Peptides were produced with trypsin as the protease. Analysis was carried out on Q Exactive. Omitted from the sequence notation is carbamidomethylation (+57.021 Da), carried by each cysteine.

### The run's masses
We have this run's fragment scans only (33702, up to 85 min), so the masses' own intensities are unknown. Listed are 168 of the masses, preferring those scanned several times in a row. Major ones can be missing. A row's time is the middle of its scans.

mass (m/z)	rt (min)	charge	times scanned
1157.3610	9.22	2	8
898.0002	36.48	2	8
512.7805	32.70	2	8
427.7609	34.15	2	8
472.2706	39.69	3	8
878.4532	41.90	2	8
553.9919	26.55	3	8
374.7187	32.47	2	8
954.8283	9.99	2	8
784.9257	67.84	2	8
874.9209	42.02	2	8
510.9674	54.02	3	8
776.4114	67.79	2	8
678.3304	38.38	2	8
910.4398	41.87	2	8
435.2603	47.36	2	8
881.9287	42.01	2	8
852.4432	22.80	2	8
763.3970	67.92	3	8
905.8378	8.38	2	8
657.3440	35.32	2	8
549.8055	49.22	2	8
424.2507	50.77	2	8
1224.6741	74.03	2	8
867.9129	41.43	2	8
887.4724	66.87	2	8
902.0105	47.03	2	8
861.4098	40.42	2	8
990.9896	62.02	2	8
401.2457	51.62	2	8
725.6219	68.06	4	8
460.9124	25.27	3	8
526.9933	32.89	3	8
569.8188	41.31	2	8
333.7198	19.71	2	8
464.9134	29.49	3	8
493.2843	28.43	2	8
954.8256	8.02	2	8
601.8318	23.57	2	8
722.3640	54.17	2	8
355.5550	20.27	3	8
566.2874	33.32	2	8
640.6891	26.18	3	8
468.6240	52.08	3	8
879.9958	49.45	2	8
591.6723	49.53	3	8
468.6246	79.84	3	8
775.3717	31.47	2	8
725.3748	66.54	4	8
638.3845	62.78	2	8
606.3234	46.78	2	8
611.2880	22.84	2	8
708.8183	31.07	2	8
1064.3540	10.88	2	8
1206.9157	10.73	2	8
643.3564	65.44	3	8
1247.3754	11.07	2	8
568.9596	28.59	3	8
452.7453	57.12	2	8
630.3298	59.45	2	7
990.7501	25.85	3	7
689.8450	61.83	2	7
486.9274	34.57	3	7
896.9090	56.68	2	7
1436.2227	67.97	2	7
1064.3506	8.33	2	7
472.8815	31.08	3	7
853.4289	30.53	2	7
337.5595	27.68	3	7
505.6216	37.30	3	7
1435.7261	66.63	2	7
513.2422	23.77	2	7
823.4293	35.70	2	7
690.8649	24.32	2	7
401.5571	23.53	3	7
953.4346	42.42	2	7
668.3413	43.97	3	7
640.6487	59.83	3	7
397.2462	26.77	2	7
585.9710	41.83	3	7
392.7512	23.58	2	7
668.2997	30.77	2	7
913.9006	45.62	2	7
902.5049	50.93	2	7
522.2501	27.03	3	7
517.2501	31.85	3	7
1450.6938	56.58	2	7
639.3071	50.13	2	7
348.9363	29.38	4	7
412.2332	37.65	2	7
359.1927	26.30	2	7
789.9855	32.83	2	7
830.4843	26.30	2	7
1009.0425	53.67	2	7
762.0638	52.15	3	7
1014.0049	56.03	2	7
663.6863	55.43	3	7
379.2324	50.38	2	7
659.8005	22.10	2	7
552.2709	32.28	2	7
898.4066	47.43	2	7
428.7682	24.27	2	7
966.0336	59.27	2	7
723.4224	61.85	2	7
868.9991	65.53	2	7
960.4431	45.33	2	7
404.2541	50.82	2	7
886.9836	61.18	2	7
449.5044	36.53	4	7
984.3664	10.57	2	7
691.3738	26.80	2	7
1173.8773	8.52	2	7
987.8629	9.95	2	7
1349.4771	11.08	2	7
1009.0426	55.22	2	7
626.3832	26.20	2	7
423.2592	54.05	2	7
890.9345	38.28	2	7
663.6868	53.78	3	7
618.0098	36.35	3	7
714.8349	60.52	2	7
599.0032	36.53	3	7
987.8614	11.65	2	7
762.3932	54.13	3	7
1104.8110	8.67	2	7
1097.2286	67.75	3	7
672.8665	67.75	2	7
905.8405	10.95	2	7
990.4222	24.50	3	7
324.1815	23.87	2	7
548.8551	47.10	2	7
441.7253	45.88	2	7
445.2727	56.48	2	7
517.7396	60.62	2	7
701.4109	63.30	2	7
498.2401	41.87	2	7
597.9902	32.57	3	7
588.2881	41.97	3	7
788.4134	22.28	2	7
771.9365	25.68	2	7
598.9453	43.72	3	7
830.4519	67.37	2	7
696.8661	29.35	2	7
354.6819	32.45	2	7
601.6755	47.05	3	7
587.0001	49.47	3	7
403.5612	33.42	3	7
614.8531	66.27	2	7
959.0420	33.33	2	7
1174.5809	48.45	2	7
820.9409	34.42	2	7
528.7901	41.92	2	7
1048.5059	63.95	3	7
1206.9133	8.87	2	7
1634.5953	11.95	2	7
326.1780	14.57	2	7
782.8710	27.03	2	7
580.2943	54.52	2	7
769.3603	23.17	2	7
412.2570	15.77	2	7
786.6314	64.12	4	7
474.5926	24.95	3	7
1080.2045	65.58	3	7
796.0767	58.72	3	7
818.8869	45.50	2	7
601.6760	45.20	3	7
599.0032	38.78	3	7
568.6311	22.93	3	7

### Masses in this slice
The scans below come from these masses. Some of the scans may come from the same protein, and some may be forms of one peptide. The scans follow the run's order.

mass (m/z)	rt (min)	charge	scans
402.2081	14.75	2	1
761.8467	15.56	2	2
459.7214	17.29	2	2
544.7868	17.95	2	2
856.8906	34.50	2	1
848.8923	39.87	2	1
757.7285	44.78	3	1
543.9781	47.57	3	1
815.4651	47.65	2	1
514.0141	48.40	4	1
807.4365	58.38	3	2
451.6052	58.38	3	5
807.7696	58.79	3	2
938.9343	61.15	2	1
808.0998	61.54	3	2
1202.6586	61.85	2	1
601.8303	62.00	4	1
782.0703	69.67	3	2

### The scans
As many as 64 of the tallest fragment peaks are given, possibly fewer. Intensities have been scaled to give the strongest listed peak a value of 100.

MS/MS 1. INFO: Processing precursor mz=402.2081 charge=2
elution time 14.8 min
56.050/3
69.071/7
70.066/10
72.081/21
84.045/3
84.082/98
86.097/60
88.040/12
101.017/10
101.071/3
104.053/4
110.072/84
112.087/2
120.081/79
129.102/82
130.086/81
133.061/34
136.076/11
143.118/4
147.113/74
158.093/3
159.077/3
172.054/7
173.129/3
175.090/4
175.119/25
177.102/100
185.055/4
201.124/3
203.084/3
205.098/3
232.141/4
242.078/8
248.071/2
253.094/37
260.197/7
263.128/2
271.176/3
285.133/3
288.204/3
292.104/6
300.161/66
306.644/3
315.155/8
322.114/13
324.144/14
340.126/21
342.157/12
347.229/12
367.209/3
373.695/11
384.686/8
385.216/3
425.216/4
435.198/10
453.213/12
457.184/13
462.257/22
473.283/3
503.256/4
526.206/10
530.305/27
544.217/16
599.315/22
Peptide candidates:
1. GFHDSIK, probability 99%
Peak annotations:
56.050/3 (?)
69.071/7 (?)
70.066/10 (?)
72.081/21 (?)
84.045/3 (?)
84.082/98 (imm. K-17)
86.097/60 (imm. L/I)
88.040/12 (imm. D)
101.017/10 (?)
101.071/3 (?)
104.053/4 (?)
110.072/84 (imm. H)
112.087/2 (?)
120.081/79 (imm. F)
129.102/82 (y(1)-18)
130.086/81 (y(1)-17)
133.061/34 (?)
136.076/11 (?)
143.118/4 (?)
147.113/74 (y(1))
158.093/3 (?)
159.077/3 (?)
172.054/7 (?)
173.129/3 (int(SI-28))
175.090/4 (?)
175.119/25 (?)
177.102/100 (a(2))
185.055/4 (?)
201.124/3 (int(SI))
203.084/3 (?)
205.098/3 (b(2))
232.141/4 (?)
242.078/8 (?)
248.071/2 (?)
253.094/37 (int(HD))
260.197/7 (y(2))
263.128/2 (?)
271.176/3 (?)
285.133/3 (int(FH))
288.204/3 (?)
292.104/6 (?)
300.161/66 (y(5)^2)
306.644/3 (?)
315.155/8 (?)
322.114/13 (int(HDS-18))
324.144/14 (b(3)-18)
340.126/21 (int(HDS))
342.157/12 (b(3))
347.229/12 (y(3))
367.209/3 (?)
373.695/11 (y(6)^2)
384.686/8 (?)
385.216/3 (?)
425.216/4 (?)
435.198/10 (?)
453.213/12 (int(HDSI))
457.184/13 (b(4))
462.257/22 (y(4))
473.283/3 (?)
503.256/4 (?)
526.206/10 (b(5)-18)
530.305/27 (?)
544.217/16 (b(5))
599.315/22 (y(5))

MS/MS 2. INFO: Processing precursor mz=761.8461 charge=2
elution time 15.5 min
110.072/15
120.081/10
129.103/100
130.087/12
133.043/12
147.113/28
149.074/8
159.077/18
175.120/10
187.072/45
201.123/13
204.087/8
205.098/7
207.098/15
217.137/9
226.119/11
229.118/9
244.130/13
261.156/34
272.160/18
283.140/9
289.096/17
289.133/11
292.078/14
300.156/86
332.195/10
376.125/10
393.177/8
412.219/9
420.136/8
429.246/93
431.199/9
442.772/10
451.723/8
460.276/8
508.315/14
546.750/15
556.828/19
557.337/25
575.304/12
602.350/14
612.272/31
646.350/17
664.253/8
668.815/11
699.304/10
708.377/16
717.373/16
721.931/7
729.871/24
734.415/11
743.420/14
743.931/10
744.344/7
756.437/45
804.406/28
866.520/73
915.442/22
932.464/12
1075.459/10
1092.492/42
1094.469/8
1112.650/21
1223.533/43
Peptide candidates:
1. DAIMCQSCKPANK, probability 99%
Peak annotations:
110.072/15 (?)
120.081/10 (?)
129.103/100 (y(1)-18)
130.087/12 (y(1)-17)
133.043/12 (imm. C(cam))
147.113/28 (y(1))
149.074/8 (?)
159.077/18 (a(2))
175.120/10 (?)
187.072/45 (b(2))
201.123/13 (?)
204.087/8 (?)
205.098/7 (?)
207.098/15 (?)
217.137/9 (?)
226.119/11 (?)
229.118/9 (?)
244.130/13 (y(2)-17)
261.156/34 (y(2))
272.160/18 (a(3))
283.140/9 (int(PAN))
289.096/17 (int(CQ))
289.133/11 (int(CK))
292.078/14 (int(MC))
300.156/86 (b(3))
332.195/10 (y(3))
376.125/10 (?)
393.177/8 (?)
412.219/9 (y(4)-17)
420.136/8 (int(MCQ))
429.246/93 (y(4))
431.199/9 (b(4))
442.772/10 (?)
451.723/8 (?)
460.276/8 (?)
508.315/14 (?)
546.750/15 (y(9)^2)
556.828/19 (?)
557.337/25 (y(5))
575.304/12 (?)
602.350/14 (?)
612.272/31 (y(10)^2)
646.350/17 (?)
664.253/8 (?)
668.815/11 (y(11)^2)
699.304/10 (?)
708.377/16 (?)
717.373/16 (y(6))
721.931/7 (?)
729.871/24 (?)
734.415/11 (?)
743.420/14 (?)
743.931/10 (?)
744.344/7 (?)
756.437/45 (?)
804.406/28 (y(7))
866.520/73 (?)
915.442/22 (y(8)-17)
932.464/12 (y(8))
1075.459/10 (y(9)-17)
1092.492/42 (y(9))
1094.469/8 (?)
1112.650/21 (?)
1223.533/43 (y(10))

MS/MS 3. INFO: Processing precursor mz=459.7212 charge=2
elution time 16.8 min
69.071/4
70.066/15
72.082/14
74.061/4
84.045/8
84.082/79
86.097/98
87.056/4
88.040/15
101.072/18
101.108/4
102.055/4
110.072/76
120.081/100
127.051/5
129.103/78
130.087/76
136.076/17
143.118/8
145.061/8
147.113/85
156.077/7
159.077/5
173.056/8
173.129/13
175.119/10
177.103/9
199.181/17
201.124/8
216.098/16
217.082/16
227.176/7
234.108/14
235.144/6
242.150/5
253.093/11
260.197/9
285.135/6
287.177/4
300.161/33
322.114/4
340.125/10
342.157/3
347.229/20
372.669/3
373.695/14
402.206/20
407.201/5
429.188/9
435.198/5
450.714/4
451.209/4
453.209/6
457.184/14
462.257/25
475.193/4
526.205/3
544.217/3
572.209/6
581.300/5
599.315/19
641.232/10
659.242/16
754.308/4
Against scan 1, this peptide measures about 115.03 Da heavier. Shared peaks include scan 1's y(1), y(2), y(3), y(4), y(5), y(5)^2 and y(6)^2. Shifted by that mass: scan 1's b(3) to 457.184 (b(4) here), b(4) to 572.209 (b(5) here), b(5) to 659.242 (b(6) here).
Peptide candidates:
1. DGFHDSIK, probability 99%
Peak annotations:
69.071/4 (?)
70.066/15 (?)
72.082/14 (?)
74.061/4 (?)
84.045/8 (?)
84.082/79 (imm. K-17)
86.097/98 (imm. L/I)
87.056/4 (?)
88.040/15 (a(1))
101.072/18 (?)
101.108/4 (imm. K)
102.055/4 (?)
110.072/76 (imm. H)
120.081/100 (imm. F)
127.051/5 (?)
129.103/78 (y(1)-18)
130.087/76 (y(1)-17)
136.076/17 (?)
143.118/8 (?)
145.061/8 (a(2))
147.113/85 (y(1))
156.077/7 (?)
159.077/5 (?)
173.056/8 (b(2))
173.129/13 (int(SI-28))
175.119/10 (?)
177.103/9 (?)
199.181/17 (?)
201.124/8 (int(SI))
216.098/16 (?)
217.082/16 (?)
227.176/7 (?)
234.108/14 (?)
235.144/6 (?)
242.150/5 (?)
253.093/11 (int(HD))
260.197/9 (y(2))
285.135/6 (int(FH))
287.177/4 (?)
300.161/33 (y(5)^2)
322.114/4 (int(HDS-18))
340.125/10 (int(HDS))
342.157/3 (int(GFH))
347.229/20 (y(3))
372.669/3 (?)
373.695/14 (y(6)^2)
402.206/20 (y(7)^2)
407.201/5 (?)
429.188/9 (a(4))
435.198/5 (?)
450.714/4 (precursor-18^2)
451.209/4 (precursor-17^2)
453.209/6 (int(HDSI))
457.184/14 (b(4))
462.257/25 (y(4))
475.193/4 (?)
526.205/3 (?)
544.217/3 (a(5))
572.209/6 (b(5))
581.300/5 (y(5)-18)
599.315/19 (y(5))
641.232/10 (b(6)-18)
659.242/16 (b(6))
754.308/4 (?)

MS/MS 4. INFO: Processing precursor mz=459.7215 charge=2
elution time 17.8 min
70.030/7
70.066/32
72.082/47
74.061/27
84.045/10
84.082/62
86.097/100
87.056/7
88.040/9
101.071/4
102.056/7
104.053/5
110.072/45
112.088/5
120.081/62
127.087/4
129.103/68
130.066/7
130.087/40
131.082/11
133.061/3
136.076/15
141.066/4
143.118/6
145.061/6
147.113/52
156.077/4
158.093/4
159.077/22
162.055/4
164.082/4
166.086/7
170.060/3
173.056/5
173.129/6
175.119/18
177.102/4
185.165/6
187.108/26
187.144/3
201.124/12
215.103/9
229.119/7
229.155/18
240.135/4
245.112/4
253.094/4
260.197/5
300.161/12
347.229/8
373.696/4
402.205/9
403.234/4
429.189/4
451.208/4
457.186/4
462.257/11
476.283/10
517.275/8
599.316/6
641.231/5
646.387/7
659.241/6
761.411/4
The same precursor as scan 3. Recurring here: scan 3's y(1), y(2), y(3), y(4), y(5), y(5)^2, y(6)^2 and y(7)^2.
Peptide candidates:
1. DGFHDSIK, probability 99%
Peak annotations:
70.030/7 (?)
70.066/32 (?)
72.082/47 (?)
74.061/27 (?)
84.045/10 (?)
84.082/62 (imm. K-17)
86.097/100 (imm. L/I)
87.056/7 (?)
88.040/9 (a(1))
101.071/4 (?)
102.056/7 (?)
104.053/5 (?)
110.072/45 (imm. H)
112.088/5 (?)
120.081/62 (imm. F)
127.087/4 (?)
129.103/68 (y(1)-18)
130.066/7 (?)
130.087/40 (y(1)-17)
131.082/11 (?)
133.061/3 (?)
136.076/15 (?)
141.066/4 (?)
143.118/6 (?)
145.061/6 (a(2))
147.113/52 (y(1))
156.077/4 (?)
158.093/4 (?)
159.077/22 (?)
162.055/4 (?)
164.082/4 (?)
166.086/7 (?)
170.060/3 (?)
173.056/5 (b(2))
173.129/6 (int(SI-28))
175.119/18 (?)
177.102/4 (?)
185.165/6 (?)
187.108/26 (?)
187.144/3 (?)
201.124/12 (int(SI))
215.103/9 (?)
229.119/7 (?)
229.155/18 (?)
240.135/4 (?)
245.112/4 (?)
253.094/4 (int(HD))
260.197/5 (y(2))
300.161/12 (y(5)^2)
347.229/8 (y(3))
373.696/4 (y(6)^2)
402.205/9 (y(7)^2)
403.234/4 (?)
429.189/4 (a(4))
451.208/4 (precursor-17^2)
457.186/4 (b(4))
462.257/11 (y(4))
476.283/10 (?)
517.275/8 (?)
599.316/6 (y(5))
641.231/5 (b(6)-18)
646.387/7 (?)
659.241/6 (b(6))
761.411/4 (?)

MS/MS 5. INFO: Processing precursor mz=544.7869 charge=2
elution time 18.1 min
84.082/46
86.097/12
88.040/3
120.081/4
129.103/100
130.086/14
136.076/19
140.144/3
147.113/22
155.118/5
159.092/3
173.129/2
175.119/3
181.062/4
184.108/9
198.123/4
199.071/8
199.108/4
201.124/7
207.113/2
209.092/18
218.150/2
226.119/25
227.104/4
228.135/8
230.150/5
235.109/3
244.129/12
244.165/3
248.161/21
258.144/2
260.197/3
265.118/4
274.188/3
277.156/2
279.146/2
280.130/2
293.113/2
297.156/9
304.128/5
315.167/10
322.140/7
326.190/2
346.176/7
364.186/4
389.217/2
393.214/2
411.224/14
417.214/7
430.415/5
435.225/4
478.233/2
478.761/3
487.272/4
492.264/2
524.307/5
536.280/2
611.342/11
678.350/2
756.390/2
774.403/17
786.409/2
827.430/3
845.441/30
Peptide candidates:
1. DKAYSLYTK, probability 99%
Peak annotations:
84.082/46 (imm. K-17)
86.097/12 (imm. L/I)
88.040/3 (a(1))
120.081/4 (?)
129.103/100 (y(1)-18)
130.086/14 (y(1)-17)
136.076/19 (imm. Y)
140.144/3 (?)
147.113/22 (y(1))
155.118/5 (?)
159.092/3 (?)
173.129/2 (int(SL-28))
175.119/3 (?)
181.062/4 (?)
184.108/9 (?)
198.123/4 (?)
199.071/8 (?)
199.108/4 (?)
201.124/7 (int(SL))
207.113/2 (int(AY-28))
209.092/18 (?)
218.150/2 (?)
226.119/25 (b(2)-18)
227.104/4 (b(2)-17)
228.135/8 (?)
230.150/5 (y(2)-18)
235.109/3 (int(AY))
244.129/12 (b(2))
244.165/3 (?)
248.161/21 (y(2))
258.144/2 (?)
260.197/3 (?)
265.118/4 (int(YT))
274.188/3 (?)
277.156/2 (int(LY))
279.146/2 (?)
280.130/2 (?)
293.113/2 (?)
297.156/9 (b(3)-18)
304.128/5 (int(AYS-18))
315.167/10 (b(3))
322.140/7 (int(AYS))
326.190/2 (?)
346.176/7 (int(YSL-18))
364.186/4 (int(YSL))
389.217/2 (?)
393.214/2 (y(3)-18)
411.224/14 (y(3))
417.214/7 (?)
430.415/5 (?)
435.225/4 (int(AYSL))
478.233/2 (b(4))
478.761/3 (y(8)-17^2)
487.272/4 (y(8)^2)
492.264/2 (?)
524.307/5 (y(4))
536.280/2 (?)
611.342/11 (y(5))
678.350/2 (b(6))
756.390/2 (y(6)-18)
774.403/17 (y(6))
786.409/2 (?)
827.430/3 (y(7)-18)
845.441/30 (y(7))

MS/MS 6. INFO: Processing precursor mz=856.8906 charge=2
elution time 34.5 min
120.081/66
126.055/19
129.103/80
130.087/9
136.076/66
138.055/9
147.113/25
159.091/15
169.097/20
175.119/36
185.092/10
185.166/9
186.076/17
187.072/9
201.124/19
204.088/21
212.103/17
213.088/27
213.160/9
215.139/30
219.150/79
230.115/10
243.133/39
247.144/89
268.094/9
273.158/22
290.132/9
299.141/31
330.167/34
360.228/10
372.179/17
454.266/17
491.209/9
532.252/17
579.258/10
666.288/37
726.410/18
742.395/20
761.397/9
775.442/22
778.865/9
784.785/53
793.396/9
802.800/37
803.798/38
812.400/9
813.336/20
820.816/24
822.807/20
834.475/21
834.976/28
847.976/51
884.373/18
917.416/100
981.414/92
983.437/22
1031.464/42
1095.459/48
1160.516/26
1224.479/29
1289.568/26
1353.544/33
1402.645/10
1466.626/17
Peptide candidates:
1. FVIEENPAM[Oxidation]SGEMSR, probability 99%
Peak annotations:
120.081/66 (imm. F)
126.055/19 (?)
129.103/80 (?)
130.087/9 (?)
136.076/66 (?)
138.055/9 (?)
147.113/25 (?)
159.091/15 (?)
169.097/20 (?)
175.119/36 (y(1))
185.092/10 (?)
185.166/9 (?)
186.076/17 (?)
187.072/9 (?)
201.124/19 (?)
204.088/21 (?)
212.103/17 (?)
213.088/27 (?)
213.160/9 (?)
215.139/30 (?)
219.150/79 (a(2))
230.115/10 (?)
243.133/39 (?)
247.144/89 (b(2))
268.094/9 (?)
273.158/22 (?)
290.132/9 (?)
299.141/31 (?)
330.167/34 (?)
360.228/10 (b(3))
372.179/17 (int(IEE))
454.266/17 (?)
491.209/9 (y(9)^2)
532.252/17 (?)
579.258/10 (y(5))
666.288/37 (y(6))
726.410/18 (?)
742.395/20 (?)
761.397/9 (?)
775.442/22 (?)
778.865/9 (?)
784.785/53 (?)
793.396/9 (?)
802.800/37 (?)
803.798/38 (?)
812.400/9 (?)
813.336/20 (?)
820.816/24 (?)
822.807/20 (?)
834.475/21 (?)
834.976/28 (?)
847.976/51 (?)
884.373/18 (?)
917.416/100 (y(9)-64)
981.414/92 (y(9))
983.437/22 (?)
1031.464/42 (y(10)-64)
1095.459/48 (y(10))
1160.516/26 (?)
1224.479/29 (?)
1289.568/26 (?)
1353.544/33 (y(12))
1402.645/10 (?)
1466.626/17 (y(13))

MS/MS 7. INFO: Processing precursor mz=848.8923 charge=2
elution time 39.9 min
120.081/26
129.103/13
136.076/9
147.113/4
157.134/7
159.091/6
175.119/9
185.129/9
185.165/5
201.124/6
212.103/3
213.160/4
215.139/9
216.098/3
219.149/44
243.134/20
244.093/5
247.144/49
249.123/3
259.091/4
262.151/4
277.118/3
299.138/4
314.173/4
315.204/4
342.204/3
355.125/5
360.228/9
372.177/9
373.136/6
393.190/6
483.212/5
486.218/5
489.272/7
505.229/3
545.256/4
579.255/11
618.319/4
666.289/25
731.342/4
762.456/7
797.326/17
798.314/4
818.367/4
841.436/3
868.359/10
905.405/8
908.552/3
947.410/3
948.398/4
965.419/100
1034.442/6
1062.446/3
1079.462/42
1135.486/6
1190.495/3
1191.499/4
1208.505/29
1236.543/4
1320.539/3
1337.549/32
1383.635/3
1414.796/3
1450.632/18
Against scan 6, this peptide measures about 16.00 Da lighter. Recurring here: scan 6's b(2), b(3), y(1), y(5) and y(6). Shifted by that mass, divided by the ion's charge: scan 6's y(9) to 965.419, y(9)^2 to 483.212, y(10) to 1079.462, y(12) to 1337.549, y(13) to 1450.632.
Peptide candidates:
1. FVIEENPAMSGEMSR, probability 99%
Peak annotations:
120.081/26 (imm. F)
129.103/13 (?)
136.076/9 (?)
147.113/4 (?)
157.134/7 (?)
159.091/6 (?)
175.119/9 (y(1))
185.129/9 (?)
185.165/5 (int(VI-28))
201.124/6 (?)
212.103/3 (int(NP))
213.160/4 (int(VI))
215.139/9 (int(IE-28))
216.098/3 (int(EN-28))
219.149/44 (a(2))
243.134/20 (int(IE))
244.093/5 (int(EN))
247.144/49 (b(2))
249.123/3 (?)
259.091/4 (int(EE))
262.151/4 (y(2))
277.118/3 (?)
299.138/4 (?)
314.173/4 (?)
315.204/4 (?)
342.204/3 (int(VIE))
355.125/5 (int(EEN-18))
360.228/9 (b(3))
372.177/9 (int(IEE))
373.136/6 (int(EEN))
393.190/6 (y(3))
483.212/5 (y(9)^2)
486.218/5 (int(IEEN))
489.272/7 (b(4))
505.229/3 (?)
545.256/4 (?)
579.255/11 (y(5))
618.319/4 (b(5))
666.289/25 (y(6))
731.342/4 (?)
762.456/7 (?)
797.326/17 (y(7))
798.314/4 (?)
818.367/4 (?)
841.436/3 (?)
868.359/10 (y(8))
905.405/8 (?)
908.552/3 (?)
947.410/3 (y(9)-18)
948.398/4 (y(9)-17)
965.419/100 (y(9))
1034.442/6 (?)
1062.446/3 (?)
1079.462/42 (y(10))
1135.486/6 (?)
1190.495/3 (y(11)-18)
1191.499/4 (y(11)-18 isotope)
1208.505/29 (y(11))
1236.543/4 (?)
1320.539/3 (?)
1337.549/32 (y(12))
1383.635/3 (?)
1414.796/3 (?)
1450.632/18 (y(13))

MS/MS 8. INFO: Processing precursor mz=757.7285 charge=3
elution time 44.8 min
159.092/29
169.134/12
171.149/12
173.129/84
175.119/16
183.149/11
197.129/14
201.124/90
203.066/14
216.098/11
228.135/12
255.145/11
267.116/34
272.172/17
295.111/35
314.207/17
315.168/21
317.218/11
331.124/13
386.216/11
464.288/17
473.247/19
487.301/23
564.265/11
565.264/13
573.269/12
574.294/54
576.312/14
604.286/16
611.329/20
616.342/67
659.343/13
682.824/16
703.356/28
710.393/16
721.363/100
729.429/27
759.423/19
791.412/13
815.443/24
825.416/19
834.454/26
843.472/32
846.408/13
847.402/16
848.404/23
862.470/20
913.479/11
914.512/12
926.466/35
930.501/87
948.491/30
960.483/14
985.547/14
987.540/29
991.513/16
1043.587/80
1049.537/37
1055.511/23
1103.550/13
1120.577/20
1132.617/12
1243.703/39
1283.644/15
Peptide candidates:
1. MYIKPGTPVYATNLFTSNPR selected as M+1, probability 99%
Peak annotations:
159.092/29 (?)
169.134/12 (?)
171.149/12 (?)
173.129/84 (?)
175.119/16 (y(1))
183.149/11 (?)
197.129/14 (?)
201.124/90 (?)
203.066/14 (?)
216.098/11 (?)
228.135/12 (?)
255.145/11 (y(2)-17)
267.116/34 (a(2))
272.172/17 (y(2))
295.111/35 (b(2))
314.207/17 (?)
315.168/21 (?)
317.218/11 (?)
331.124/13 (?)
386.216/11 (y(3))
464.288/17 (?)
473.247/19 (y(4))
487.301/23 (?)
564.265/11 (?)
565.264/13 (?)
573.269/12 (?)
574.294/54 (y(5))
576.312/14 (?)
604.286/16 (?)
611.329/20 (b(11)^2)
616.342/67 (?)
659.343/13 (?)
682.824/16 (?)
703.356/28 (y(6)-18)
710.393/16 (?)
721.363/100 (y(6))
729.429/27 (?)
759.423/19 (?)
791.412/13 (b(7))
815.443/24 (?)
825.416/19 (?)
834.454/26 (y(7))
843.472/32 (?)
846.408/13 (?)
847.402/16 (?)
848.404/23 (?)
862.470/20 (?)
913.479/11 (?)
914.512/12 (?)
926.466/35 (?)
930.501/87 (?)
948.491/30 (y(8))
960.483/14 (?)
985.547/14 (?)
987.540/29 (b(9))
991.513/16 (?)
1043.587/80 (?)
1049.537/37 (y(9))
1055.511/23 (?)
1103.550/13 (y(10)-17)
1120.577/20 (y(10))
1132.617/12 (?)
1243.703/39 (?)
1283.644/15 (y(11))

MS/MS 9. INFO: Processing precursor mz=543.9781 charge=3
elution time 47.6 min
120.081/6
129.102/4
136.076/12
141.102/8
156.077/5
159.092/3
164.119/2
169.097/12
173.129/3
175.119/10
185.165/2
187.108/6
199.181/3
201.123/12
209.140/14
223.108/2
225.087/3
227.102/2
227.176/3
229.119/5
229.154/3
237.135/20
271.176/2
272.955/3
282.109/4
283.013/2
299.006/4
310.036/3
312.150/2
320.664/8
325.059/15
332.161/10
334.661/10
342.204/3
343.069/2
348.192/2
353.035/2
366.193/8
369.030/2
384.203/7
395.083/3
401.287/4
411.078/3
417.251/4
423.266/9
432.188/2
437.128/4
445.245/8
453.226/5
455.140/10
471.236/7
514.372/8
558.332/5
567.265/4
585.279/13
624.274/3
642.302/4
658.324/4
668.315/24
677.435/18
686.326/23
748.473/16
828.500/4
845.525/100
Peptide candidates:
1. HVFSNTVPAYLLIR, probability 99%
Peak annotations:
120.081/6 (imm. F)
129.102/4 (?)
136.076/12 (imm. Y)
141.102/8 (int(PA-28))
156.077/5 (?)
159.092/3 (?)
164.119/2 (?)
169.097/12 (int(PA))
173.129/3 (int(TV-28))
175.119/10 (y(1))
185.165/2 (?)
187.108/6 (?)
199.181/3 (int(LL-28))
201.123/12 (int(TV))
209.140/14 (a(2))
223.108/2 (?)
225.087/3 (?)
227.102/2 (?)
227.176/3 (int(LL))
229.119/5 (?)
229.154/3 (?)
237.135/20 (b(2))
271.176/2 (y(2)-17)
272.955/3 (?)
282.109/4 (?)
283.013/2 (?)
299.006/4 (?)
310.036/3 (?)
312.150/2 (?)
320.664/8 (?)
325.059/15 (?)
332.161/10 (int(PAY))
334.661/10 (b(6)-18^2)
342.204/3 (?)
343.069/2 (?)
348.192/2 (int(AYL))
353.035/2 (?)
366.193/8 (b(3)-18)
369.030/2 (?)
384.203/7 (b(3))
395.083/3 (?)
401.287/4 (y(3))
411.078/3 (?)
417.251/4 (?)
423.266/9 (y(7)^2)
432.188/2 (?)
437.128/4 (?)
445.245/8 (int(PAYL))
453.226/5 (b(4)-18)
455.140/10 (?)
471.236/7 (b(4))
514.372/8 (y(4))
558.332/5 (int(PAYLL))
567.265/4 (b(5)-18)
585.279/13 (b(5))
624.274/3 (?)
642.302/4 (?)
658.324/4 (?)
668.315/24 (b(6)-18)
677.435/18 (y(5))
686.326/23 (b(6))
748.473/16 (y(6))
828.500/4 (y(7)-17)
845.525/100 (y(7))

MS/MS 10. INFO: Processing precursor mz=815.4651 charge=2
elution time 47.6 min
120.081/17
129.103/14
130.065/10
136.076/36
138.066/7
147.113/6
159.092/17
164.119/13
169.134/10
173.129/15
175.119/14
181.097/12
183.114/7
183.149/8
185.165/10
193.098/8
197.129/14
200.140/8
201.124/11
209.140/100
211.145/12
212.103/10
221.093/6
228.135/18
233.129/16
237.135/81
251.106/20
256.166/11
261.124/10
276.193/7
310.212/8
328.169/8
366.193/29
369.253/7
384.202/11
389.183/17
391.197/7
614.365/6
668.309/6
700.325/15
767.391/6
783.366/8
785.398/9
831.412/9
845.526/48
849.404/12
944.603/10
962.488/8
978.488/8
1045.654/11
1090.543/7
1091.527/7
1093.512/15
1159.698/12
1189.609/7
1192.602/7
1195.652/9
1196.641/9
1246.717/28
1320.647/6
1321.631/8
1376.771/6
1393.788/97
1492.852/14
Same neutral mass as scan 9, at another charge and at about the same time. Shared peaks include scan 9's b(2), b(3), y(1) and y(7).
Peptide candidates:
1. HVFSNTVPAYLLIR, probability 99%
Peak annotations:
120.081/17 (imm. F)
129.103/14 (?)
130.065/10 (?)
136.076/36 (imm. Y)
138.066/7 (?)
147.113/6 (?)
159.092/17 (?)
164.119/13 (?)
169.134/10 (int(VP-28))
173.129/15 (int(TV-28))
175.119/14 (y(1))
181.097/12 (?)
183.114/7 (int(TV-18))
183.149/8 (?)
185.165/10 (?)
193.098/8 (?)
197.129/14 (int(VP))
200.140/8 (?)
201.124/11 (int(TV))
209.140/100 (a(2))
211.145/12 (?)
212.103/10 (?)
221.093/6 (?)
228.135/18 (?)
233.129/16 (?)
237.135/81 (b(2))
251.106/20 (?)
256.166/11 (?)
261.124/10 (?)
276.193/7 (?)
310.212/8 (?)
328.169/8 (?)
366.193/29 (b(3)-18)
369.253/7 (?)
384.202/11 (b(3))
389.183/17 (?)
391.197/7 (?)
614.365/6 (?)
668.309/6 (b(6)-18)
700.325/15 (?)
767.391/6 (b(7)-18)
783.366/8 (?)
785.398/9 (b(7))
831.412/9 (?)
845.526/48 (y(7))
849.404/12 (?)
944.603/10 (y(8))
962.488/8 (?)
978.488/8 (?)
1045.654/11 (y(9))
1090.543/7 (?)
1091.527/7 (?)
1093.512/15 (?)
1159.698/12 (y(10))
1189.609/7 (?)
1192.602/7 (?)
1195.652/9 (?)
1196.641/9 (?)
1246.717/28 (y(11))
1320.647/6 (?)
1321.631/8 (?)
1376.771/6 (y(12)-17)
1393.788/97 (y(12))
1492.852/14 (y(13))

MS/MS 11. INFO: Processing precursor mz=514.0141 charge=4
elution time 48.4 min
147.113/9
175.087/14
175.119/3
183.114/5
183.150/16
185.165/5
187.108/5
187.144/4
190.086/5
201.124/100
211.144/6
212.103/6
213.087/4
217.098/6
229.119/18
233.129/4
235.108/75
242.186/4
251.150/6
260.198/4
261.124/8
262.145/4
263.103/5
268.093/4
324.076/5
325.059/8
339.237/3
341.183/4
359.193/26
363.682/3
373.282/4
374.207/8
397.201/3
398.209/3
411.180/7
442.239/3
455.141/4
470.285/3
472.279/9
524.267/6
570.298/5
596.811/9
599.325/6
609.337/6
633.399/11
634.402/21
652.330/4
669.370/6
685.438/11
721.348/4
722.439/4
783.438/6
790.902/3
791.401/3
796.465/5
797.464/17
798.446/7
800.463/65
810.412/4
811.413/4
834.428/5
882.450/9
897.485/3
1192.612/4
Peptide candidates:
1. DFPLKMEPNVCIHLPDK, probability 99%
Peak annotations:
147.113/9 (y(1))
175.087/14 (?)
175.119/3 (?)
183.114/5 (?)
183.150/16 (?)
185.165/5 (?)
187.108/5 (?)
187.144/4 (?)
190.086/5 (?)
201.124/100 (?)
211.144/6 (?)
212.103/6 (?)
213.087/4 (?)
217.098/6 (?)
229.119/18 (?)
233.129/4 (?)
235.108/75 (a(2))
242.186/4 (?)
251.150/6 (?)
260.198/4 (?)
261.124/8 (?)
262.145/4 (?)
263.103/5 (b(2))
268.093/4 (?)
324.076/5 (?)
325.059/8 (?)
339.237/3 (int(PLK))
341.183/4 (y(3)-18)
359.193/26 (y(3))
363.682/3 (?)
373.282/4 (?)
374.207/8 (?)
397.201/3 (?)
398.209/3 (y(10)^3)
411.180/7 (int(CIH))
442.239/3 (?)
455.141/4 (?)
470.285/3 (?)
472.279/9 (y(4))
524.267/6 (int(CIHL))
570.298/5 (?)
596.811/9 (y(10)^2)
599.325/6 (int(PLKME))
609.337/6 (y(5))
633.399/11 (?)
634.402/21 (?)
652.330/4 (y(11)-18^2)
669.370/6 (?)
685.438/11 (?)
721.348/4 (int(PNVCIH))
722.439/4 (?)
783.438/6 (?)
790.902/3 (y(13)^2)
791.401/3 (y(13)^2 isotope)
796.465/5 (?)
797.464/17 (?)
798.446/7 (?)
800.463/65 (?)
810.412/4 (?)
811.413/4 (?)
834.428/5 (?)
882.450/9 (y(7))
897.485/3 (?)
1192.612/4 (y(10))

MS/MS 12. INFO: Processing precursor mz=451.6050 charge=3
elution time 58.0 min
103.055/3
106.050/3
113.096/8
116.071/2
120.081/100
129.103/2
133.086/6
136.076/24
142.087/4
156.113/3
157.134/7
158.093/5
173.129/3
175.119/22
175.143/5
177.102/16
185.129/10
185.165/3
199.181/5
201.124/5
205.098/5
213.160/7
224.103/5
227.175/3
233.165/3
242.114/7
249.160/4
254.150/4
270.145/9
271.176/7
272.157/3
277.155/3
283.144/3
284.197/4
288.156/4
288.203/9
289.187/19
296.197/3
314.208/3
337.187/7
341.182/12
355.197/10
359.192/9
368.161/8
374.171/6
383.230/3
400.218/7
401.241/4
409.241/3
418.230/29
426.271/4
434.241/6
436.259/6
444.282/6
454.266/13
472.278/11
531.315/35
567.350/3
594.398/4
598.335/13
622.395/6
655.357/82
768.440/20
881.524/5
Peptide candidates:
1. IASTVLIGFYLR, probability 99%
Peak annotations:
103.055/3 (?)
106.050/3 (?)
113.096/8 (?)
116.071/2 (?)
120.081/100 (imm. F)
129.103/2 (?)
133.086/6 (?)
136.076/24 (imm. Y)
142.087/4 (?)
156.113/3 (?)
157.134/7 (a(2))
158.093/5 (y(1)-17)
173.129/3 (int(TV-28))
175.119/22 (y(1))
175.143/5 (?)
177.102/16 (int(GF-28))
185.129/10 (b(2))
185.165/3 (int(VL-28))
199.181/5 (int(LI-28))
201.124/5 (int(TV))
205.098/5 (int(GF))
213.160/7 (int(VL))
224.103/5 (?)
227.175/3 (int(LI))
233.165/3 (?)
242.114/7 (?)
249.160/4 (int(YL-28))
254.150/4 (b(3)-18)
270.145/9 (int(STV-18))
271.176/7 (y(2)-17)
272.157/3 (?)
277.155/3 (int(YL))
283.144/3 (?)
284.197/4 (int(LIG))
288.156/4 (int(STV))
288.203/9 (y(2))
289.187/19 (?)
296.197/3 (int(TVL-18))
314.208/3 (int(TVL))
337.187/7 (?)
341.182/12 (?)
355.197/10 (b(4)-18)
359.192/9 (int(ASTV))
368.161/8 (int(GFY))
374.171/6 (?)
383.230/3 (?)
400.218/7 (?)
401.241/4 (int(STVL))
409.241/3 (?)
418.230/29 (?)
426.271/4 (?)
434.241/6 (y(3)-17)
436.259/6 (?)
444.282/6 (a(5))
454.266/13 (b(5)-18)
472.278/11 (b(5))
531.315/35 (?)
567.350/3 (b(6)-18)
594.398/4 (?)
598.335/13 (y(4))
622.395/6 (?)
655.357/82 (y(5))
768.440/20 (y(6))
881.524/5 (y(7))

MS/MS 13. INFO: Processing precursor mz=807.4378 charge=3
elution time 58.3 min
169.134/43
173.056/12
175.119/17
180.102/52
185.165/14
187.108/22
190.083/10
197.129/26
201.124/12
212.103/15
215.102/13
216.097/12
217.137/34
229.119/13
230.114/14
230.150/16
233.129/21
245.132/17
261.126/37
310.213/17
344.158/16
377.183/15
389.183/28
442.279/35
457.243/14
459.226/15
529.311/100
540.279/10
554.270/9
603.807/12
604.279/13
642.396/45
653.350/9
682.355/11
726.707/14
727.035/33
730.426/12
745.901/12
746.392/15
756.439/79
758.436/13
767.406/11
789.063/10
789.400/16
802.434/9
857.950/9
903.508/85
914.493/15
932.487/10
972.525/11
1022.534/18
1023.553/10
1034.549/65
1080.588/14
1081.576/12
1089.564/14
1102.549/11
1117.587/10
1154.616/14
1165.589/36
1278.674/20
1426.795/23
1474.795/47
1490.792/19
Peptide candidates:
1. IM[Oxidation]NTQLTKPVLMMFNISGPIR, probability 99%
Peak annotations:
169.134/43 (?)
173.056/12 (?)
175.119/17 (y(1))
180.102/52 (?)
185.165/14 (?)
187.108/22 (?)
190.083/10 (?)
197.129/26 (b(2)-64)
201.124/12 (int(IS))
212.103/15 (int(TQ-18))
215.102/13 (?)
216.097/12 (int(NT))
217.137/34 (int(LM-28))
229.119/13 (?)
230.114/14 (int(TQ))
230.150/16 (int(TK))
233.129/21 (?)
245.132/17 (int(LM))
261.126/37 (b(2))
310.213/17 (int(PVL))
344.158/16 (int(NTQ))
377.183/15 (?)
389.183/28 (?)
442.279/35 (y(4))
457.243/14 (int(NTQL))
459.226/15 (?)
529.311/100 (y(5))
540.279/10 (b(5)-64)
554.270/9 (?)
603.807/12 (?)
604.279/13 (b(5))
642.396/45 (y(6))
653.350/9 (?)
682.355/11 (?)
726.707/14 (?)
727.035/33 (?)
730.426/12 (?)
745.901/12 (?)
746.392/15 (?)
756.439/79 (y(7))
758.436/13 (?)
767.406/11 (?)
789.063/10 (?)
789.400/16 (?)
802.434/9 (?)
857.950/9 (?)
903.508/85 (y(8))
914.493/15 (?)
932.487/10 (?)
972.525/11 (?)
1022.534/18 (?)
1023.553/10 (?)
1034.549/65 (y(9))
1080.588/14 (y(19)^2)
1081.576/12 (?)
1089.564/14 (?)
1102.549/11 (?)
1117.587/10 (?)
1154.616/14 (?)
1165.589/36 (y(10))
1278.674/20 (y(11))
1426.795/23 (?)
1474.795/47 (y(13))
1490.792/19 (?)

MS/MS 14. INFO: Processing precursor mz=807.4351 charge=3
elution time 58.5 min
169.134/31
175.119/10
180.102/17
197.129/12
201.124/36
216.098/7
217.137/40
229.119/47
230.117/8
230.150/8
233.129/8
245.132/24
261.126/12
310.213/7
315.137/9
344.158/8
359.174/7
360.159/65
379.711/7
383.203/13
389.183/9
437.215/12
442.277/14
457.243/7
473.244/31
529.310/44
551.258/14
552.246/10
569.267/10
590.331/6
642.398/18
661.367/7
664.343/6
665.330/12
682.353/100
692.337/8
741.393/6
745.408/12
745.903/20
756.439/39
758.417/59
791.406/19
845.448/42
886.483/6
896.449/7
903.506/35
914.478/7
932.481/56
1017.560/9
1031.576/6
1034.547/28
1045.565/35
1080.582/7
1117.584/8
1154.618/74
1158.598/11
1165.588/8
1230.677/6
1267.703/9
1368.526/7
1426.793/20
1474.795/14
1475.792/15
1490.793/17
Same precursor as scan 13 and at about the same time. A modification may sit on another residue here, which would move the fragments between the two sites. The peaks in common include that scan's y(1), y(4), y(5), y(6), y(7), y(8) and y(9).
Peptide candidates:
1. IMNTQLTKPVLM[Oxidation]MFNISGPIR, probability 90%
2. IMNTQLTKP[Oxidation]VLMMFNISGPIR, probability 5%
Same sequence; the site is what is uncertain.
Peak annotations, assuming the first:
169.134/31 (?)
175.119/10 (y(1))
180.102/17 (?)
197.129/12 (?)
201.124/36 (?)
216.098/7 (?)
217.137/40 (a(2))
229.119/47 (?)
230.117/8 (?)
230.150/8 (?)
233.129/8 (?)
245.132/24 (b(2))
261.126/12 (?)
310.213/7 (int(PVL))
315.137/9 (?)
344.158/8 (int(NTQ))
359.174/7 (b(3))
360.159/65 (?)
379.711/7 (?)
383.203/13 (?)
389.183/9 (?)
437.215/12 (?)
442.277/14 (y(4))
457.243/7 (b(8)-17^2)
473.244/31 (?)
529.310/44 (y(5))
551.258/14 (?)
552.246/10 (?)
569.267/10 (?)
590.331/6 (?)
642.398/18 (y(6))
661.367/7 (?)
664.343/6 (?)
665.330/12 (?)
682.353/100 (?)
692.337/8 (?)
741.393/6 (?)
745.408/12 (?)
745.903/20 (y(13)^2)
756.439/39 (y(7))
758.417/59 (?)
791.406/19 (?)
845.448/42 (?)
886.483/6 (y(8)-17)
896.449/7 (?)
903.506/35 (y(8))
914.478/7 (?)
932.481/56 (?)
1017.560/9 (?)
1031.576/6 (y(18)^2)
1034.547/28 (y(9))
1045.565/35 (?)
1080.582/7 (?)
1117.584/8 (y(10)-64)
1154.618/74 (?)
1158.598/11 (?)
1165.588/8 (?)
1230.677/6 (y(11)-64)
1267.703/9 (?)
1368.526/7 (?)
1426.793/20 (y(13)-64)
1474.795/14 (?)
1475.792/15 (?)
1490.793/17 (y(13))

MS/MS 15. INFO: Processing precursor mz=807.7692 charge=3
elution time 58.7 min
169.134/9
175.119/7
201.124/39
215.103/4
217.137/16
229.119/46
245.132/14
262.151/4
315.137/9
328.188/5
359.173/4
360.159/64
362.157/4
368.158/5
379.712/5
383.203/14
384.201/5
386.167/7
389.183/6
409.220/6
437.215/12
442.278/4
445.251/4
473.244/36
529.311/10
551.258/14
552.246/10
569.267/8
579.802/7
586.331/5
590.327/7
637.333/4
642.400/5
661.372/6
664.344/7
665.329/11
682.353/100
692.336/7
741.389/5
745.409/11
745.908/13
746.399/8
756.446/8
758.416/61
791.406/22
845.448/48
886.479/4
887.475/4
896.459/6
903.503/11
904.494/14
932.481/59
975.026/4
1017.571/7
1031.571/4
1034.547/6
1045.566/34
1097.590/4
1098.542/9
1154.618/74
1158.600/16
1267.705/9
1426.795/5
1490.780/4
Compared with scan 13, this peptide measures about 0.99 Da heavier. Shared peaks include that scan's y(1), y(4), y(5), y(6), y(7), y(8) and y(9).
Peptide candidates:
1. IMN[Deamidated]TQLTKPVLM[Oxidation]MFNISGPIR, probability 60%
2. IMNTQLTKPVLM[Oxidation]MFNISGPIR selected as M+1, probability 35%
A deamidated peptide is hard to tell from a heavier isotope of the unmodified one.
Peak annotations, assuming the first:
169.134/9 (?)
175.119/7 (y(1))
201.124/39 (?)
215.103/4 (?)
217.137/16 (a(2))
229.119/46 (?)
245.132/14 (b(2))
262.151/4 (?)
315.137/9 (?)
328.188/5 (?)
359.173/4 (?)
360.159/64 (b(3))
362.157/4 (?)
368.158/5 (?)
379.712/5 (?)
383.203/14 (?)
384.201/5 (?)
386.167/7 (?)
389.183/6 (?)
409.220/6 (?)
437.215/12 (?)
442.278/4 (y(4))
445.251/4 (?)
473.244/36 (?)
529.311/10 (y(5))
551.258/14 (?)
552.246/10 (?)
569.267/8 (?)
579.802/7 (?)
586.331/5 (?)
590.327/7 (?)
637.333/4 (?)
642.400/5 (y(6))
661.372/6 (?)
664.344/7 (?)
665.329/11 (?)
682.353/100 (?)
692.336/7 (?)
741.389/5 (?)
745.409/11 (?)
745.908/13 (y(13)^2)
746.399/8 (?)
756.446/8 (y(7))
758.416/61 (?)
791.406/22 (?)
845.448/48 (?)
886.479/4 (y(8)-17)
887.475/4 (y(8)-17 isotope)
896.459/6 (?)
903.503/11 (y(8))
904.494/14 (?)
932.481/59 (?)
975.026/4 (?)
1017.571/7 (?)
1031.571/4 (y(18)^2)
1034.547/6 (y(9))
1045.566/34 (?)
1097.590/4 (?)
1098.542/9 (?)
1154.618/74 (y(20)^2)
1158.600/16 (?)
1267.705/9 (?)
1426.795/5 (y(13)-64)
1490.780/4 (y(13))

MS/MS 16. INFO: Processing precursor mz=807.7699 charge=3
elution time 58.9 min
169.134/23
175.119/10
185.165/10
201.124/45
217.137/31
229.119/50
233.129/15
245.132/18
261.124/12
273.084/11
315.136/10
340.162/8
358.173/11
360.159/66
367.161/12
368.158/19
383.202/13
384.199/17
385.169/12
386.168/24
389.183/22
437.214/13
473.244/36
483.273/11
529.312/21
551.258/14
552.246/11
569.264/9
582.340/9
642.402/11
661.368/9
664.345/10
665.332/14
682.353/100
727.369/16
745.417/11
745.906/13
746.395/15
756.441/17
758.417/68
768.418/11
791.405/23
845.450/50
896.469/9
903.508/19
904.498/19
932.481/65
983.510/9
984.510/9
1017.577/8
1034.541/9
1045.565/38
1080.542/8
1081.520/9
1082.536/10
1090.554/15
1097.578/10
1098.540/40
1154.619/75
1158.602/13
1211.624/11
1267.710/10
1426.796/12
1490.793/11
Against scan 13, the neutral mass is about 1.00 Da heavier. Shared peaks include scan 13's y(1), y(5), y(6), y(7), y(8) and y(9).
Peptide candidates:
1. IMN[Deamidated]TQLTKPVLM[Oxidation]MFNISGPIR, probability 50%
2. IMNTQLTKPVLM[Oxidation]MFNISGPIR selected as M+1, probability 35%
3. IMN[Deamidated]TQLTKPVLMM[Oxidation]FNISGPIR, probability 5%
Peak annotations, assuming the first:
169.134/23 (?)
175.119/10 (y(1))
185.165/10 (?)
201.124/45 (?)
217.137/31 (a(2))
229.119/50 (?)
233.129/15 (?)
245.132/18 (b(2))
261.124/12 (?)
273.084/11 (?)
315.136/10 (?)
340.162/8 (?)
358.173/11 (?)
360.159/66 (b(3))
367.161/12 (?)
368.158/19 (?)
383.202/13 (?)
384.199/17 (?)
385.169/12 (?)
386.168/24 (?)
389.183/22 (?)
437.214/13 (?)
473.244/36 (?)
483.273/11 (?)
529.312/21 (y(5))
551.258/14 (?)
552.246/11 (?)
569.264/9 (?)
582.340/9 (?)
642.402/11 (y(6))
661.368/9 (?)
664.345/10 (?)
665.332/14 (?)
682.353/100 (?)
727.369/16 (?)
745.417/11 (?)
745.906/13 (y(13)^2)
746.395/15 (?)
756.441/17 (y(7))
758.417/68 (?)
768.418/11 (?)
791.405/23 (?)
845.450/50 (?)
896.469/9 (?)
903.508/19 (y(8))
904.498/19 (?)
932.481/65 (?)
983.510/9 (?)
984.510/9 (?)
1017.577/8 (?)
1034.541/9 (y(9))
1045.565/38 (?)
1080.542/8 (?)
1081.520/9 (?)
1082.536/10 (?)
1090.554/15 (?)
1097.578/10 (?)
1098.540/40 (?)
1154.619/75 (y(20)^2)
1158.602/13 (?)
1211.624/11 (?)
1267.710/10 (?)
1426.796/12 (y(13)-64)
1490.793/11 (y(13))

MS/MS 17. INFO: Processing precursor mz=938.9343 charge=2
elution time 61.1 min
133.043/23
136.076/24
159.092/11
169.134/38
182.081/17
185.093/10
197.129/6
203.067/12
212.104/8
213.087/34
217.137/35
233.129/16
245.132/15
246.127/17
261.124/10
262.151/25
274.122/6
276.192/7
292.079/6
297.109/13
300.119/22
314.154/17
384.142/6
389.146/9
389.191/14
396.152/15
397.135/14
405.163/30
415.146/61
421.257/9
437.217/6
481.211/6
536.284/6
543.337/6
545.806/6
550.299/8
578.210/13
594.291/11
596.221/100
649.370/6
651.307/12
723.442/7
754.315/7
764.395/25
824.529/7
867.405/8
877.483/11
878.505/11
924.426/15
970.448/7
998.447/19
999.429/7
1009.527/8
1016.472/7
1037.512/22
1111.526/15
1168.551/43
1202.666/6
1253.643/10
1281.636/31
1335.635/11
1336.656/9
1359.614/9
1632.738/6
Peptide candidates:
1. LMCIDVEHLGIPDSDY, probability 99%
Peak annotations:
133.043/23 (imm. C(cam))
136.076/24 (imm. Y)
159.092/11 (?)
169.134/38 (?)
182.081/17 (y(1))
185.093/10 (?)
197.129/6 (?)
203.067/12 (?)
212.104/8 (?)
213.087/34 (?)
217.137/35 (a(2))
233.129/16 (?)
245.132/15 (b(2))
246.127/17 (?)
261.124/10 (?)
262.151/25 (?)
274.122/6 (?)
276.192/7 (?)
292.079/6 (?)
297.109/13 (y(2))
300.119/22 (int(PDS))
314.154/17 (?)
384.142/6 (y(3))
389.146/9 (int(CID))
389.191/14 (?)
396.152/15 (?)
397.135/14 (?)
405.163/30 (b(3))
415.146/61 (int(PDSD))
421.257/9 (int(HLGI))
437.217/6 (int(EHLG))
481.211/6 (?)
536.284/6 (?)
543.337/6 (?)
545.806/6 (?)
550.299/8 (?)
578.210/13 (y(5)-18)
594.291/11 (?)
596.221/100 (y(5))
649.370/6 (?)
651.307/12 (?)
723.442/7 (?)
754.315/7 (?)
764.395/25 (?)
824.529/7 (?)
867.405/8 (?)
877.483/11 (?)
878.505/11 (?)
924.426/15 (?)
970.448/7 (a(8))
998.447/19 (b(8))
999.429/7 (?)
1009.527/8 (?)
1016.472/7 (y(9))
1037.512/22 (?)
1111.526/15 (b(9))
1168.551/43 (b(10))
1202.666/6 (?)
1253.643/10 (a(11))
1281.636/31 (b(11))
1335.635/11 (?)
1336.656/9 (?)
1359.614/9 (y(12))
1632.738/6 (y(14))

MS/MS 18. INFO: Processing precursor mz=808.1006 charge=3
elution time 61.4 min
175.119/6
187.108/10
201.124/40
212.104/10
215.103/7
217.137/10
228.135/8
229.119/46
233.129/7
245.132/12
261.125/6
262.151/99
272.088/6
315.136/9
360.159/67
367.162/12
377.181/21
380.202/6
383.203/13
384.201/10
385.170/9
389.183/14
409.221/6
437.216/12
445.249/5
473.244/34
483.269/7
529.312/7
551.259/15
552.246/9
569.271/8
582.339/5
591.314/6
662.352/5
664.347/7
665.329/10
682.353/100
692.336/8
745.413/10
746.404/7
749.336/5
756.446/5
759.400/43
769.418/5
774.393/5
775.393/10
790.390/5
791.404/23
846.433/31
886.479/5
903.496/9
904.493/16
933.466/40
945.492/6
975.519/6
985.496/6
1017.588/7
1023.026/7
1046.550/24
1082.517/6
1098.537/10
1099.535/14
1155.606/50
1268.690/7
Peptide candidates: unassigned

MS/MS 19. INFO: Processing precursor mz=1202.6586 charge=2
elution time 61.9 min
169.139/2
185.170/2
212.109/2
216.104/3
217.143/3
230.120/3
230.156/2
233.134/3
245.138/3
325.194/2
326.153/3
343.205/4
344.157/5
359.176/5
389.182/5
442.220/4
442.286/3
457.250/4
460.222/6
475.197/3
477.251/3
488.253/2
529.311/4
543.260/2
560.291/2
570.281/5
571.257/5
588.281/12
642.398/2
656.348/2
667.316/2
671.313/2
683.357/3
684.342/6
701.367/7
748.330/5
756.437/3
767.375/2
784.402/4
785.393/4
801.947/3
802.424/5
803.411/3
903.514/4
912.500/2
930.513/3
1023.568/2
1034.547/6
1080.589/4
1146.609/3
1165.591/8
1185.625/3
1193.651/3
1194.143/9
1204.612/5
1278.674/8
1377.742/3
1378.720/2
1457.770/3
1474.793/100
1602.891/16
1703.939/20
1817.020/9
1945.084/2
Relative to scan 14, this peptide measures about 15.98 Da lighter. The peaks in common include that scan's b(3), y(5), y(6), y(7), y(8) and y(9). Shifted by that mass, divided by the ion's charge: scan 14's y(13) to 1474.793, y(18)^2 to 1023.568.
Peptide candidates:
1. IMNTQLTKPVLMMFNISGPIR, probability 99%
Peak annotations:
169.139/2 (?)
185.170/2 (?)
212.109/2 (?)
216.104/3 (?)
217.143/3 (?)
230.120/3 (?)
230.156/2 (?)
233.134/3 (?)
245.138/3 (?)
325.194/2 (?)
326.153/3 (?)
343.205/4 (?)
344.157/5 (int(NTQ))
359.176/5 (b(3))
389.182/5 (?)
442.220/4 (?)
442.286/3 (?)
457.250/4 (?)
460.222/6 (b(4))
475.197/3 (int(MNTQ))
477.251/3 (?)
488.253/2 (?)
529.311/4 (y(5))
543.260/2 (?)
560.291/2 (a(5))
570.281/5 (?)
571.257/5 (b(5)-17)
588.281/12 (b(5))
642.398/2 (y(6))
656.348/2 (?)
667.316/2 (?)
671.313/2 (?)
683.357/3 (b(6)-18)
684.342/6 (b(6)-17)
701.367/7 (b(6))
748.330/5 (?)
756.437/3 (y(7))
767.375/2 (?)
784.402/4 (b(7)-18)
785.393/4 (b(7)-17)
801.947/3 (y(14)^2)
802.424/5 (?)
803.411/3 (?)
903.514/4 (y(8))
912.500/2 (b(8)-18)
930.513/3 (b(8))
1023.568/2 (y(18)^2)
1034.547/6 (y(9))
1080.589/4 (y(19)^2)
1146.609/3 (?)
1165.591/8 (y(10))
1185.625/3 (?)
1193.651/3 (precursor-18^2)
1194.143/9 (precursor-17^2)
1204.612/5 (?)
1278.674/8 (y(11))
1377.742/3 (y(12))
1378.720/2 (?)
1457.770/3 (y(13)-17)
1474.793/100 (y(13))
1602.891/16 (y(14))
1703.939/20 (y(15))
1817.020/9 (y(16))
1945.084/2 (y(17))

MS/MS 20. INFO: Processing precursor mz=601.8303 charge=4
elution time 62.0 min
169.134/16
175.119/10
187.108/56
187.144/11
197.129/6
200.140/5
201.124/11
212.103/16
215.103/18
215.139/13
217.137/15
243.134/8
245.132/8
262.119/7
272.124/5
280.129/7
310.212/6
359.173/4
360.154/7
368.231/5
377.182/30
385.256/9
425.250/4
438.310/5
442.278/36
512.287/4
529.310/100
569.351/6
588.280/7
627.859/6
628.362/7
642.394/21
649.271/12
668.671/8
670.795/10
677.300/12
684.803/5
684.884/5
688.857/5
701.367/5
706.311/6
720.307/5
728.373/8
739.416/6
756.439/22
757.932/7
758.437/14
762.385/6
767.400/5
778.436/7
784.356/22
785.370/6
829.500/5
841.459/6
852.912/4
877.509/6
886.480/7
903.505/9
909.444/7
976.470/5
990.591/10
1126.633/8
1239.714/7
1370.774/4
The same neutral mass as scan 19, at another charge and at about the same time. The peaks in common include that scan's b(3), b(5), b(6), y(5), y(6), y(7) and y(8).
Peptide candidates:
1. IMNTQLTKPVLMMFNISGPIR, probability 99%
Peak annotations:
169.134/16 (int(PV-28))
175.119/10 (y(1))
187.108/56 (?)
187.144/11 (int(LT-28))
197.129/6 (int(PV))
200.140/5 (?)
201.124/11 (int(IS))
212.103/16 (?)
215.103/18 (?)
215.139/13 (int(LT))
217.137/15 (a(2))
243.134/8 (?)
245.132/8 (b(2))
262.119/7 (int(FN))
272.124/5 (?)
280.129/7 (?)
310.212/6 (int(PVL))
359.173/4 (b(3))
360.154/7 (?)
368.231/5 (y(3)-17)
377.182/30 (?)
385.256/9 (y(3))
425.250/4 (y(4)-17)
438.310/5 (int(KPVL))
442.278/36 (y(4))
512.287/4 (y(5)-17)
529.310/100 (y(5))
569.351/6 (?)
588.280/7 (b(5))
627.859/6 (?)
628.362/7 (?)
642.394/21 (y(6))
649.271/12 (?)
668.671/8 (?)
670.795/10 (?)
677.300/12 (?)
684.803/5 (?)
684.884/5 (?)
688.857/5 (?)
701.367/5 (b(6))
706.311/6 (?)
720.307/5 (?)
728.373/8 (?)
739.416/6 (y(7)-17)
756.439/22 (y(7))
757.932/7 (?)
758.437/14 (?)
762.385/6 (?)
767.400/5 (?)
778.436/7 (?)
784.356/22 (?)
785.370/6 (?)
829.500/5 (?)
841.459/6 (?)
852.912/4 (?)
877.509/6 (?)
886.480/7 (y(8)-17)
903.505/9 (y(8))
909.444/7 (?)
976.470/5 (?)
990.591/10 (?)
1126.633/8 (b(10))
1239.714/7 (b(11))
1370.774/4 (?)

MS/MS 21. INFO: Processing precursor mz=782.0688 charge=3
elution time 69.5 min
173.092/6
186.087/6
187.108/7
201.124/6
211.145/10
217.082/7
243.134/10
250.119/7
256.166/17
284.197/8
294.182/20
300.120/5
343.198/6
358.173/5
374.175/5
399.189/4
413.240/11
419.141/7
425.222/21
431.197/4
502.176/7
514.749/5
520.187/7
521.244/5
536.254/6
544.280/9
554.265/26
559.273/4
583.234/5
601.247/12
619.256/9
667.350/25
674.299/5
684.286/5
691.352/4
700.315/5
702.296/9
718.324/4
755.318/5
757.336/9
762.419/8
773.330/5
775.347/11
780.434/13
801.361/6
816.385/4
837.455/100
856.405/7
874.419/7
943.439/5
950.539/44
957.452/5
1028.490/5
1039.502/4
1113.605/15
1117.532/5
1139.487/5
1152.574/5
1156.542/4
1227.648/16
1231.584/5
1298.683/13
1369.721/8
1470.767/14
Peptide candidates:
1. GVVSDTDTVTAANYLGLIEMFK, probability 99%
Peak annotations:
173.092/6 (int(TA))
186.087/6 (int(AN))
187.108/7 (int(VS))
201.124/6 (int(TV))
211.145/10 (?)
217.082/7 (int(DT))
243.134/10 (int(IE))
250.119/7 (?)
256.166/17 (b(3))
284.197/8 (int(LGL))
294.182/20 (y(2))
300.120/5 (?)
343.198/6 (b(4))
358.173/5 (int(TAAN))
374.175/5 (int(IEM))
399.189/4 (?)
413.240/11 (int(GLIE))
419.141/7 (int(SDTD))
425.222/21 (y(3))
431.197/4 (?)
502.176/7 (?)
514.749/5 (?)
520.187/7 (?)
521.244/5 (int(IEMF))
536.254/6 (y(4)-18)
544.280/9 (?)
554.265/26 (y(4))
559.273/4 (b(6))
583.234/5 (?)
601.247/12 (?)
619.256/9 (?)
667.350/25 (y(5))
674.299/5 (b(7))
684.286/5 (?)
691.352/4 (?)
700.315/5 (?)
702.296/9 (?)
718.324/4 (?)
755.318/5 (?)
757.336/9 (b(8)-18)
762.419/8 (y(6)-18)
773.330/5 (?)
775.347/11 (b(8))
780.434/13 (y(6))
801.361/6 (?)
816.385/4 (?)
837.455/100 (y(7))
856.405/7 (b(9)-18)
874.419/7 (b(9))
943.439/5 (?)
950.539/44 (y(8))
957.452/5 (b(10)-18)
1028.490/5 (b(11)-18)
1039.502/4 (?)
1113.605/15 (y(9))
1117.532/5 (b(12))
1139.487/5 (?)
1152.574/5 (?)
1156.542/4 (?)
1227.648/16 (y(10))
1231.584/5 (b(13))
1298.683/13 (y(11))
1369.721/8 (y(12))
1470.767/14 (y(13))

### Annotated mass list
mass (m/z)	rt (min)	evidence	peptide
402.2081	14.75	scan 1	GFHDSIK
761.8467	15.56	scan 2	DAIMCQSCKPANK
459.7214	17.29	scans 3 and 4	DGFHDSIK
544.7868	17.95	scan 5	DKAYSLYTK
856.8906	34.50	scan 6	FVIEENPAM[Oxidation]SGEMSR
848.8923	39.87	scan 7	FVIEENPAMSGEMSR
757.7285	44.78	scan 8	MYIKPGTPVYATNLFTSNPR selected as M+1
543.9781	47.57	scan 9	HVFSNTVPAYLLIR
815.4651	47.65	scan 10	HVFSNTVPAYLLIR
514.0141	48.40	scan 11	DFPLKMEPNVCIHLPDK
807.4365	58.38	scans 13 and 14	IM[Oxidation]NTQLTKPVLMMFNISGPIR
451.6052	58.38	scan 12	IASTVLIGFYLR
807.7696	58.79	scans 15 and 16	IMN[Deamidated]TQLTKPVLM[Oxidation]MFNISGPIR (uncertain)
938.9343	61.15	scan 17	LMCIDVEHLGIPDSDY
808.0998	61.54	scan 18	no label
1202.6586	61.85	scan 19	IMNTQLTKPVLMMFNISGPIR
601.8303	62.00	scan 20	IMNTQLTKPVLMMFNISGPIR
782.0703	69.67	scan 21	GVVSDTDTVTAANYLGLIEMFK